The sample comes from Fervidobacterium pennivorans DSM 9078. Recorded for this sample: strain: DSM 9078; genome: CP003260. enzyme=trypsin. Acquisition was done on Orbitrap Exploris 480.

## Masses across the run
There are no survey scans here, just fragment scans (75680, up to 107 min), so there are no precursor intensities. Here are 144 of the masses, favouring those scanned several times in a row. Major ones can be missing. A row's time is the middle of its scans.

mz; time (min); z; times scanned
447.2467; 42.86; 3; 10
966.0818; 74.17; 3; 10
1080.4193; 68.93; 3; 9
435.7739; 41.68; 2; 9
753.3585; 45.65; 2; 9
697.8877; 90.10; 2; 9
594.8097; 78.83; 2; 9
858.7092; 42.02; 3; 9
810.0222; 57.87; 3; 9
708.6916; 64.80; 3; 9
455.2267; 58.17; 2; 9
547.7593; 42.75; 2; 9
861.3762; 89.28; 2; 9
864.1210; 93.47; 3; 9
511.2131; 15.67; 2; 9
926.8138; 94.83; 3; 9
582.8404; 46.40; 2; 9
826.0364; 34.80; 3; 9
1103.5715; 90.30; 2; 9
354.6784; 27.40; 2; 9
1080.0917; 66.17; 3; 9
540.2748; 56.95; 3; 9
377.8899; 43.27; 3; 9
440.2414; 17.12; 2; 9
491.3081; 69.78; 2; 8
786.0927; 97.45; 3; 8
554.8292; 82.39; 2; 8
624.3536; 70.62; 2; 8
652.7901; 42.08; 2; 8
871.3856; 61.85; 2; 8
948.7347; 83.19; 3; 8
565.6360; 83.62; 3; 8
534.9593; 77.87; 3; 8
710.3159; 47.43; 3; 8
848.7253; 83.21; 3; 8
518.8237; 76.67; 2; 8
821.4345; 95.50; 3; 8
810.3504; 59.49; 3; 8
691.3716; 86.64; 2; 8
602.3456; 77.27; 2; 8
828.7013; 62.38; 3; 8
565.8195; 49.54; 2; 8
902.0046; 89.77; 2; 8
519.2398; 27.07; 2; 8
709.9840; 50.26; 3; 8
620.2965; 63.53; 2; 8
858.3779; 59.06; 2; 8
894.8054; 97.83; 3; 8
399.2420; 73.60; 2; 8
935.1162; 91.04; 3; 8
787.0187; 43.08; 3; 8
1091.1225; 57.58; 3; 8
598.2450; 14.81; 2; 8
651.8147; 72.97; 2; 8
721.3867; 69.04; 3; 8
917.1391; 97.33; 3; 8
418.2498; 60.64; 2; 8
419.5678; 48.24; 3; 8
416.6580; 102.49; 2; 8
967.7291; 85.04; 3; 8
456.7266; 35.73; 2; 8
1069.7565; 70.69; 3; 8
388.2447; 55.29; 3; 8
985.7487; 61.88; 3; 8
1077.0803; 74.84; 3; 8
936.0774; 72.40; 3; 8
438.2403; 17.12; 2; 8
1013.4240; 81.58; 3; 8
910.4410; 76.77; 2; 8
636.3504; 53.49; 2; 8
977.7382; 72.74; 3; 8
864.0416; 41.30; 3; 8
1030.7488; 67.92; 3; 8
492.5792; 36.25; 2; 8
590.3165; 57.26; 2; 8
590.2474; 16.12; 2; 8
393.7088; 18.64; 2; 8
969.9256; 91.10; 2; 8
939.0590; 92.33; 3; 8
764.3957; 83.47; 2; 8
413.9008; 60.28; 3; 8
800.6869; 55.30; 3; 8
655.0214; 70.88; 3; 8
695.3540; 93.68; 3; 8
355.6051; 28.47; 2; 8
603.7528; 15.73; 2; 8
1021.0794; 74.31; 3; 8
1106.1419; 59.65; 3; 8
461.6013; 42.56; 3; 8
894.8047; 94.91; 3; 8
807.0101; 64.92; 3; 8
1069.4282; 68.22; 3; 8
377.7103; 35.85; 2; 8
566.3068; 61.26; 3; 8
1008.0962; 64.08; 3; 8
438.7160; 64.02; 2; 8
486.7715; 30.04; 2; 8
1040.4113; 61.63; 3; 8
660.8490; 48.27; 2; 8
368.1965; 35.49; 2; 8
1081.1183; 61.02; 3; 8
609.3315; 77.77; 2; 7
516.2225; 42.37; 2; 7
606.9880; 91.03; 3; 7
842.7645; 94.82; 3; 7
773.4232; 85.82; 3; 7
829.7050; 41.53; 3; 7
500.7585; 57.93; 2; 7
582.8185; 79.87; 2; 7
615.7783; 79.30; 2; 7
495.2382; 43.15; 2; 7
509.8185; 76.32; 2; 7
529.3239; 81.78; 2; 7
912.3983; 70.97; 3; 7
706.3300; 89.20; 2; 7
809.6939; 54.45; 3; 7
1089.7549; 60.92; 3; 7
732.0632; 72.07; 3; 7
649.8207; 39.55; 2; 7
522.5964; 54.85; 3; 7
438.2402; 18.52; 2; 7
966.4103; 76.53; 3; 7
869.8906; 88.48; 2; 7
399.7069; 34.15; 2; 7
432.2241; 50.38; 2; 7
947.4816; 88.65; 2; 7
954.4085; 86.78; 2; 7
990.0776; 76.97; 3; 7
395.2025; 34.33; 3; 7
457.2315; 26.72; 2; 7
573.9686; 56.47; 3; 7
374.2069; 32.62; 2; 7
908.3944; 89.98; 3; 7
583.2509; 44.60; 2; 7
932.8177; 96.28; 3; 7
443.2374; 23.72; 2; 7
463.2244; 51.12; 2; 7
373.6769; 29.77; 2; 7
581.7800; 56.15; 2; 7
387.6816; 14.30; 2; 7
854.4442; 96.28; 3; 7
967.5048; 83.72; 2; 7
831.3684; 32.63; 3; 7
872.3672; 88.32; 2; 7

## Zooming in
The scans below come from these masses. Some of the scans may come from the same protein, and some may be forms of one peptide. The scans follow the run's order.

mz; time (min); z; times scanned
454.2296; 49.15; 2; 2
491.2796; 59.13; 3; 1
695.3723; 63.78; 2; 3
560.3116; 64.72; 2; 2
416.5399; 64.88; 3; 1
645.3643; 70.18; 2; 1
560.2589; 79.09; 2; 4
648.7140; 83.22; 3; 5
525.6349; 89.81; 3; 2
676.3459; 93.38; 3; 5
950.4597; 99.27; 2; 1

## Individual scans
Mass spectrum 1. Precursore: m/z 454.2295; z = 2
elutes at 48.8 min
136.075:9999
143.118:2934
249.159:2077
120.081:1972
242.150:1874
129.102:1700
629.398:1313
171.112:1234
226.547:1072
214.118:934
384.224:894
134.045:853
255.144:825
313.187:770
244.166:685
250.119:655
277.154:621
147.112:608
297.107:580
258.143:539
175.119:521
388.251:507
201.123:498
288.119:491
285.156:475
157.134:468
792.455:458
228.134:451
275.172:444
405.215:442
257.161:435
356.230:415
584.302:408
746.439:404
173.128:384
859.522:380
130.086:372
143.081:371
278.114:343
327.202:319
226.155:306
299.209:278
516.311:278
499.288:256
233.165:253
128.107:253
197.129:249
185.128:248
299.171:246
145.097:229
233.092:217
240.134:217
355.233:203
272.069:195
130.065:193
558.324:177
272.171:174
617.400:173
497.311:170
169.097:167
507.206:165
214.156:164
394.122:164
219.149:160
Peak assignments:
136.075	imm Y
143.118	a2
242.150	b3
171.112	b2
214.118	int AAA
384.224	b5
134.045	y1
313.187	b4
250.119	int NY-CO
297.107	y2
157.134	int AI-CO
228.134	int IN
356.230	a5
143.081	int AA
278.114	int NY
327.202	int AAAI
185.128	int AI
299.171	int AIN
497.311	b6
507.206	y4-NH3
214.156	a3
394.122	y3-NH3
Candidate: AVAAAINYD (firm, 99%)
From: ABC-type dipeptide transport system, periplasmic component (Ferpe_0761, H9UBI5)

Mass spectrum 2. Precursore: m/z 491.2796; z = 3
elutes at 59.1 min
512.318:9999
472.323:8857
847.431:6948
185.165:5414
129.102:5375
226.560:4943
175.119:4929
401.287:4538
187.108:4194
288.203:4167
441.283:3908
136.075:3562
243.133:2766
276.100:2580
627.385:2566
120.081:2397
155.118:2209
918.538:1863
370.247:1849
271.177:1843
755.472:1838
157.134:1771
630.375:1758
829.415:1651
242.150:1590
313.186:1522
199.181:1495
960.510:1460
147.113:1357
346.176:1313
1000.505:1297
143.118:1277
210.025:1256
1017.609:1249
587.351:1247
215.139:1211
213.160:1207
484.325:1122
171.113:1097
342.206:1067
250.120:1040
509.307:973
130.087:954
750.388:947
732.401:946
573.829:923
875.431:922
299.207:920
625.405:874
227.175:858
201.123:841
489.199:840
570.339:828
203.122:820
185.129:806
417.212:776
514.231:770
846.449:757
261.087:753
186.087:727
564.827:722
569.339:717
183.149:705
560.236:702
Peak assignments:
512.318	b6
472.323	y4
847.431	y7
175.119	y1
401.287	y3
288.203	y2
441.283	b5
136.075	imm Y
370.247	b4
271.177	y2-NH3
157.134	int AI-CO
829.415	y7-H2O
242.150	int AVA
313.186	int AVAA
199.181	int LI-CO
960.510	y8
1000.505	b10
143.118	int AV-CO
587.351	y5
484.325	a6
171.113	int AV
732.401	y6-H2O
299.207	b3
625.405	b7
227.175	int LI
489.199	int IN(-17.03)YD
185.129	int AI
261.087	int N(-17.03)Y
569.339	y5-H2O
Candidate: KAVAAAIN(-17.03)YDALIR (fair, 75%)
From: ABC-type dipeptide transport system, periplasmic component (Ferpe_0761, H9UBI5), if the peptide is right

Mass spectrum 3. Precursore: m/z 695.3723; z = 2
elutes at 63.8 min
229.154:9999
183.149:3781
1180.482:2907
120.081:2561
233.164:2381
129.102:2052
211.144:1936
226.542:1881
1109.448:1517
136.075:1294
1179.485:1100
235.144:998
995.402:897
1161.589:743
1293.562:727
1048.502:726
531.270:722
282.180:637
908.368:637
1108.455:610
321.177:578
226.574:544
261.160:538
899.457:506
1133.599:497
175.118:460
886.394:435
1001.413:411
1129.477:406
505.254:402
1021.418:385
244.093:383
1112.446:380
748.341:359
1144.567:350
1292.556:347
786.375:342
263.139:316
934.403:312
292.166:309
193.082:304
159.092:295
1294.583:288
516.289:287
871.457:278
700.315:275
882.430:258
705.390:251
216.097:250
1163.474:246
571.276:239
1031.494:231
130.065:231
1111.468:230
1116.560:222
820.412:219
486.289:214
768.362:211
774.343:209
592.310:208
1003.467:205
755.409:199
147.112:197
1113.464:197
Peak assignments:
229.154	y2
211.144	y2-H2O
136.075	imm Y
235.144	a2
1161.589	b12
1048.502	b11
1133.599	a12
1144.567	b12-NH3
263.139	b2
292.166	a3
705.390	b7
1031.494	b11-NH3
820.412	b8
592.310	b6
Candidate: YVGSGKLDGNGIPL (fair, 80%)
From: ABC-type dipeptide transport system, periplasmic component (Ferpe_0761, H9UBI5), if the peptide is right

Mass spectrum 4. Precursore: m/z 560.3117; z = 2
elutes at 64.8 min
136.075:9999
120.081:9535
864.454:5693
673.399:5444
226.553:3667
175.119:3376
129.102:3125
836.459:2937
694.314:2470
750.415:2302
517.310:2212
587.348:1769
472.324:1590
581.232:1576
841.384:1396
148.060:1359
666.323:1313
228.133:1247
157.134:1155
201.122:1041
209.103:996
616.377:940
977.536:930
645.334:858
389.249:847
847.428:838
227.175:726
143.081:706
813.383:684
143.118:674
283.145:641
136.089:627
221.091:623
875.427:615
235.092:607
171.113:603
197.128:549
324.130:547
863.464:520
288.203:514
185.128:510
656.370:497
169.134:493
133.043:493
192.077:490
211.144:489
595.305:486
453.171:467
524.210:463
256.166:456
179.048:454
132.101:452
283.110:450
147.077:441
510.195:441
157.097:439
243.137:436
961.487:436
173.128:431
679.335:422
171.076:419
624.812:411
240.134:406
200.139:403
Peak assignments:
136.075	imm Y
864.454	y7
175.119	y1
750.415	y6
587.348	y5
472.324	y4
977.536	y8
847.428	y7-NH3
143.081	b2
288.203	y2
256.166	b3
Candidate: AAINYDALIR (firm, 99%)
From: ABC-type dipeptide transport system, periplasmic component (Ferpe_0761, H9UBI5)

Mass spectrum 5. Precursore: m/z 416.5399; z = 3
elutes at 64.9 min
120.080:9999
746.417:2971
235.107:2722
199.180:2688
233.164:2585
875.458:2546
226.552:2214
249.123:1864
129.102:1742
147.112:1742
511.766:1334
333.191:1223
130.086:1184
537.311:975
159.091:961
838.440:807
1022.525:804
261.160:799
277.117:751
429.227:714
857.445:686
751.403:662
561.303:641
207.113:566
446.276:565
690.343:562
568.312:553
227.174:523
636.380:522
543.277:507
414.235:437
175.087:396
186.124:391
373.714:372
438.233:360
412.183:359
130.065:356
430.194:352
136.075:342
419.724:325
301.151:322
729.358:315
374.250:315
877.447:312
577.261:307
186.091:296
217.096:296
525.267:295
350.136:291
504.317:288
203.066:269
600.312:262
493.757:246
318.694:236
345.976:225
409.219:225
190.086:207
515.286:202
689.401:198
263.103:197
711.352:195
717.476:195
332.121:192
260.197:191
Peak assignments:
120.080	imm F
235.107	a2
129.102	y1-H2O
147.112	y1
130.086	y1-NH3
537.311	y4
838.440	y7
751.403	y6
636.380	y5
136.075	imm Y
419.724	y7^2
374.250	y3
350.136	int FSD
318.694	y5^2
263.103	b2
332.121	int FSD-H2O
Candidate: DFFSDVYARK (firm, 99%)
From: ABC-type dipeptide transport system, periplasmic component (Ferpe_0761, H9UBI5)

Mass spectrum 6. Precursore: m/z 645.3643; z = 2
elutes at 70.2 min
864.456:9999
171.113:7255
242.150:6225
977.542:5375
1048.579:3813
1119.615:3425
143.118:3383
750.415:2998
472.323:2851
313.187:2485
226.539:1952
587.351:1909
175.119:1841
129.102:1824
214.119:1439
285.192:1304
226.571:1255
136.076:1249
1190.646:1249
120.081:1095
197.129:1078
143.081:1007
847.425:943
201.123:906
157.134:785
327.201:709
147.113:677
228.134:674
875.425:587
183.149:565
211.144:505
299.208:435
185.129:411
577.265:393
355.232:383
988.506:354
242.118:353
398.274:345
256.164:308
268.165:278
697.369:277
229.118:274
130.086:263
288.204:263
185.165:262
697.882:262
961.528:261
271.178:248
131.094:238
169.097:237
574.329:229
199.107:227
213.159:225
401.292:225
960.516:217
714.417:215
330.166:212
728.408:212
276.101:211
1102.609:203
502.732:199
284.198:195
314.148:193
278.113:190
Relative to scan 4, this peptide measures about 170.11 Da heavier. The peaks in common include scan 4's y1, y2, y4, y5, y6, y7 and y8. Moved by the same mass: scan 4's b2 to 313.187 (b4 here).
Peak assignments:
864.456	y7
171.113	b2
242.150	b3
977.542	y8
1048.579	y9
1119.615	y10
143.118	a2
750.415	y6
472.323	y4
313.187	b4
587.351	y5
175.119	y1
214.119	int AAA
285.192	a4
136.076	imm Y
1190.646	y11
143.081	int AA
847.425	y7-NH3
157.134	int AI-CO
327.201	int AAAI
228.134	int IN
185.129	int AI
256.164	int AAI
288.204	y2
961.528	y8-NH3 13C
271.178	y2-NH3
960.516	y8-NH3
278.113	int NY
Candidate: VAAAINYDALIR (firm, 99%)
From: ABC-type dipeptide transport system, periplasmic component (Ferpe_0761, H9UBI5)

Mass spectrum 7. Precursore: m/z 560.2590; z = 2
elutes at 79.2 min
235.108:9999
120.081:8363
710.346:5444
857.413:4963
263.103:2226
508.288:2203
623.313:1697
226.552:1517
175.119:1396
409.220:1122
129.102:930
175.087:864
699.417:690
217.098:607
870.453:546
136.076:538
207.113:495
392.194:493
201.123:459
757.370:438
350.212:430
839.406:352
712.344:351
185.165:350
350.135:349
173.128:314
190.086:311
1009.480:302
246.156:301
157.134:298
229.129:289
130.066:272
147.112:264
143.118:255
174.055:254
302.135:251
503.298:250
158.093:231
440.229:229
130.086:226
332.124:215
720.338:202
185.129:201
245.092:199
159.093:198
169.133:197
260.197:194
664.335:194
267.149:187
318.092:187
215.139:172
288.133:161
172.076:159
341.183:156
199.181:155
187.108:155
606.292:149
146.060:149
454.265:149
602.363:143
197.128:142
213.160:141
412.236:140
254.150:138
Relative to scan 5, this peptide measures about 128.09 Da lighter. Recurring here: scan 5's b2. Moved by the same mass: scan 5's y3 to 246.156 (y2 here), y4 to 409.220 (y3 here), y5 to 508.288 (y4 here), y6 to 623.313 (y5 here), y7 to 710.346 (y6 here).
Peak assignments:
235.108	a2
120.081	imm F
710.346	y6
857.413	y7
263.103	b2
508.288	y4
623.313	y5
175.119	y1
409.220	y3
136.076	imm Y
392.194	y3-NH3
839.406	y7-H2O
350.135	int FSD
246.156	y2
229.129	y2-NH3
302.135	int SDV
158.093	y1-NH3
332.124	int FSD-H2O
245.092	b2-H2O
606.292	y5-NH3
Candidate: DFFSDVYAR (firm, 99%)
From: ABC-type dipeptide transport system, periplasmic component (Ferpe_0761, H9UBI5)

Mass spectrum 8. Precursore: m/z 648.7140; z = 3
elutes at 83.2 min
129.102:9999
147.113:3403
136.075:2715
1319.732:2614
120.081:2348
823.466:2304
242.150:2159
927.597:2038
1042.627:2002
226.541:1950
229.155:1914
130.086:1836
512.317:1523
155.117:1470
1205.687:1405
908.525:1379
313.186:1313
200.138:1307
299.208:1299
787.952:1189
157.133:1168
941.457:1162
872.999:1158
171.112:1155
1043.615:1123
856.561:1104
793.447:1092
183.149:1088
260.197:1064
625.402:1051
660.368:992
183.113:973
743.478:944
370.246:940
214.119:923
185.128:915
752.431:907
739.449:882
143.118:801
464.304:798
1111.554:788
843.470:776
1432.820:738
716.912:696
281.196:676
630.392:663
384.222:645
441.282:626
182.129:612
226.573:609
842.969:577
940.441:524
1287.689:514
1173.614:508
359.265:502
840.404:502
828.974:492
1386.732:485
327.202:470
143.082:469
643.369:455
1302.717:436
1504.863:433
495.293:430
Peak assignments:
129.102	y1-H2O
147.113	y1
136.075	imm Y
1319.732	y11
823.466	y15^2
242.150	int AVA
927.597	y8
1042.627	y9
130.086	y1-NH3
512.317	b6
1205.687	y10
908.525	y17^2
313.186	int AVAA
200.138	b2
299.208	b3
787.952	y14^2
157.133	int AI-CO
872.999	y16^2
171.112	int AV
856.561	y7
793.447	b15^2
260.197	y2
625.402	b7
660.368	y11^2
183.113	b2-NH3
743.478	y6
370.246	b4
214.119	int AAA
185.128	int AI
752.431	y13^2
739.449	b8
143.118	int AV-CO
464.304	y8^2
843.470	b16^2 13C
1432.820	y12
716.912	y12^2
281.196	b3-H2O
630.392	y5
441.282	b5
182.129	b2-H2O
842.969	b16^2
359.265	y3
327.202	int AAAI
143.082	int AA
1302.717	y11-NH3
495.293	b6-NH3
Candidate: KAVAAAINYDALIRDVLK (firm, 99%)
From: ABC-type dipeptide transport system, periplasmic component (Ferpe_0761, H9UBI5)

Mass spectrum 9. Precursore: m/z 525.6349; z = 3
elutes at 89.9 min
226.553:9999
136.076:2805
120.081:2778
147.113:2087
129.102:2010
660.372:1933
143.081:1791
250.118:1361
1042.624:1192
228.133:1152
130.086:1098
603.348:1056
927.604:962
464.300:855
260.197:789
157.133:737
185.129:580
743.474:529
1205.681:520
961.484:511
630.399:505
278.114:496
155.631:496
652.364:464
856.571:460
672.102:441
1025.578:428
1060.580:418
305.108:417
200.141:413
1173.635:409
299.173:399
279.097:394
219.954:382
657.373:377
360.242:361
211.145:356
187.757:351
Compared with scan 8, the neutral mass is about 369.24 Da lighter. Recurring here: scan 8's y5, y6, y7, y8, y8^2, y9, y10 and y11^2. Shifted by that mass, divided by the ion's charge: scan 8's b6 to 143.081 (b2 here), y14^2 to 603.348 (y10^2 here).
Peak assignments:
136.076	imm Y
147.113	y1
129.102	y1-H2O
660.372	y11^2
143.081	b2
1042.624	y9
130.086	y1-NH3
603.348	y10^2
927.604	y8
464.300	y8^2
260.197	y2
743.474	y6
1205.681	y10
630.399	y5
856.571	y7
299.173	int AIN
Candidate: AAINYDALIRDVLK (firm, 99%)
From: ABC-type dipeptide transport system, periplasmic component (Ferpe_0761, H9UBI5)

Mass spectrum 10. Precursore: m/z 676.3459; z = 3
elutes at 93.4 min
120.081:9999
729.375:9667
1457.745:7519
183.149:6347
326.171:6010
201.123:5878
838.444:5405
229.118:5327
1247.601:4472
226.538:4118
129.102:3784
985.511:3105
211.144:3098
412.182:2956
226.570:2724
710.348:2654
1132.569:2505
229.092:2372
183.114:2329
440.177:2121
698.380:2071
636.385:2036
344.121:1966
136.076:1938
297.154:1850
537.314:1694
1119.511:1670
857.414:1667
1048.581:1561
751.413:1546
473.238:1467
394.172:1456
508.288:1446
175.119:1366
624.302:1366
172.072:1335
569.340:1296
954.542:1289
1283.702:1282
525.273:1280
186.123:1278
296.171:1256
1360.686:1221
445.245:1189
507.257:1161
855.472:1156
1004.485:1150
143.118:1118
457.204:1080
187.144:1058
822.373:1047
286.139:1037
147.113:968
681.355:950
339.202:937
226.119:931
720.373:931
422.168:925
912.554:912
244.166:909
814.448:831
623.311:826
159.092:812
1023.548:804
Compared with scan 5, this peptide measures about 779.42 Da heavier. Recurring here: that scan's y1, y4, y5, y6 and y7.
Peak assignments:
120.081	imm F
729.375	y12^2
1457.745	y12
183.149	int IP-CO
326.171	int PLD
201.123	a2
838.444	y7
229.118	b2
1247.601	y10
129.102	y1-H2O
985.511	y8
211.144	int IP
1132.569	y9
229.092	int GNG
440.177	b5-NH3
636.385	y5
344.121	int DGNG
136.076	imm Y
537.314	y4
751.413	y6
473.238	int PLDF
624.302	y10^2
172.072	int GN
1360.686	y11
457.204	b5
286.139	b3
147.113	y1
720.373	y12-H2O^2
Candidate: LDGNGIPLDFFSDVYARK (firm, 99%)
From: ABC-type dipeptide transport system, periplasmic component (Ferpe_0761, H9UBI5)

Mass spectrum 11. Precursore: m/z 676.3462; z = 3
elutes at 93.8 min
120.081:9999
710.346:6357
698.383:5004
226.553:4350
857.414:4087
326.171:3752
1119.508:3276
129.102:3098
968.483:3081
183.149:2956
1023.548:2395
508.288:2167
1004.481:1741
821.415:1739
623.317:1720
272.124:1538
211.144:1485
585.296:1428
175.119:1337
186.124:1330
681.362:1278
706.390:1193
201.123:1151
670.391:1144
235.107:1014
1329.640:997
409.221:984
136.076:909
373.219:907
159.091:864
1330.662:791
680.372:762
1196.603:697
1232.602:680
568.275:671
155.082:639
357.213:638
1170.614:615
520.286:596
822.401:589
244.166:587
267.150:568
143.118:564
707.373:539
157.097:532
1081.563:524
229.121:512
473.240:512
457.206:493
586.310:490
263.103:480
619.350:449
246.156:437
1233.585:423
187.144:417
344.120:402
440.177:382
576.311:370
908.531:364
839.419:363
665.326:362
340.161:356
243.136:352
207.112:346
Relative to scan 7, this peptide measures about 907.51 Da heavier. Shared peaks include scan 7's y1, y2, y3, y4, y5, y6 and y7. Moved by the same mass: scan 7's b2 to 1170.614 (b11 here).
Peak assignments:
120.081	imm F
710.346	y6
698.383	b7
857.414	y7
326.171	int PLD
1119.508	y9
183.149	int IP-CO
1023.548	b10
508.288	y4
1004.481	y8
623.317	y5
211.144	int IP
585.296	b6
175.119	y1
681.362	b7-NH3
670.391	a7
235.107	int FS
1329.640	y11
409.221	y3
136.076	imm Y
680.372	b7-H2O
1232.602	y10
568.275	b6-NH3
357.213	b3
1170.614	b11
473.240	int PLDF
263.103	int DF
246.156	y2
344.120	int DGNG
665.326	y11^2
207.112	int FS-CO
Candidate: KLDGNGIPLDFFSDVYAR (firm, 99%)
From: ABC-type dipeptide transport system, periplasmic component (Ferpe_0761, H9UBI5)

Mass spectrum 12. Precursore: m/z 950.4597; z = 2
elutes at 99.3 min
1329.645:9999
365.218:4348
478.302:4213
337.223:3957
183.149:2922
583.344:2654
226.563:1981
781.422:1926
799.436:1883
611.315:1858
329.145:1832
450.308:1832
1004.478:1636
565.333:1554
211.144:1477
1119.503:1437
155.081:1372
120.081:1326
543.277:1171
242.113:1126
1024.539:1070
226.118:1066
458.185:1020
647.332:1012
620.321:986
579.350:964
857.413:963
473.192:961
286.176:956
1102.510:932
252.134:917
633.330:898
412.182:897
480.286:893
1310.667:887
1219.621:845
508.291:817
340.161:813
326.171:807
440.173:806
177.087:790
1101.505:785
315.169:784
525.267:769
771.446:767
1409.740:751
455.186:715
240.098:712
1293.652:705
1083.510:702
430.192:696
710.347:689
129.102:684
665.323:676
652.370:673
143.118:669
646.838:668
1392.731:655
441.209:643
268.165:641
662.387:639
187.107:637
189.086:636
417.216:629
Relative to scan 11, the neutral mass is about 127.11 Da lighter. Recurring here: scan 11's y4, y6, y7, y8, y9, y11 and y11^2. Moved by the same mass: scan 11's b6 to 458.185 (b5 here).
Peak assignments:
1329.645	y11
781.422	b8
1004.478	y8
1119.503	y9
120.081	imm F
458.185	b5
857.413	y7
1102.510	y9-H2O 13C
508.291	y4
326.171	int PLD
440.173	b5-H2O
1101.505	y9-H2O
430.192	a5
710.347	y6
665.323	y11^2
268.165	int GIP
Candidate: LDGN(+0.98)GIPLDFFSDVYAR (good, 85%)
From: ABC-type dipeptide transport system, periplasmic component (Ferpe_0761, H9UBI5)

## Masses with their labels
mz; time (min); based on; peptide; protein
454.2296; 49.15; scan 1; AVAAAINYD; ABC-type dipeptide transport system, periplasmic component (H9UBI5)
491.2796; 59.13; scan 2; KAVAAAIN(-17.03)YDALIR (uncertain); ABC-type dipeptide transport system, periplasmic component (H9UBI5), if the peptide is right
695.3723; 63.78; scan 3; YVGSGKLDGNGIPL (uncertain); ABC-type dipeptide transport system, periplasmic component (H9UBI5), if the peptide is right
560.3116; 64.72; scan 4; AAINYDALIR; ABC-type dipeptide transport system, periplasmic component (H9UBI5)
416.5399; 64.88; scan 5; DFFSDVYARK; ABC-type dipeptide transport system, periplasmic component (H9UBI5)
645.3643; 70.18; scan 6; VAAAINYDALIR; ABC-type dipeptide transport system, periplasmic component (H9UBI5)
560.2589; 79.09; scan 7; DFFSDVYAR; ABC-type dipeptide transport system, periplasmic component (H9UBI5)
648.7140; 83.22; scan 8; KAVAAAINYDALIRDVLK; ABC-type dipeptide transport system, periplasmic component (H9UBI5)
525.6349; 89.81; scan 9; AAINYDALIRDVLK; ABC-type dipeptide transport system, periplasmic component (H9UBI5)
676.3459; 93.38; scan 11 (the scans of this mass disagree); KLDGNGIPLDFFSDVYAR; ABC-type dipeptide transport system, periplasmic component (H9UBI5)
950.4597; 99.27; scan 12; LDGN(+0.98)GIPLDFFSDVYAR; ABC-type dipeptide transport system, periplasmic component (H9UBI5)

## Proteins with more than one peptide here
- Scans 1, 4, 5, 6, 7, 8, 9, 10, 11 and 12: 10 peptides of ABC-type dipeptide transport system, periplasmic component (Ferpe_0761, H9UBI5). These scans cover residues 357-392 of its 615 residues. Scans 2 and 3 may belong here too.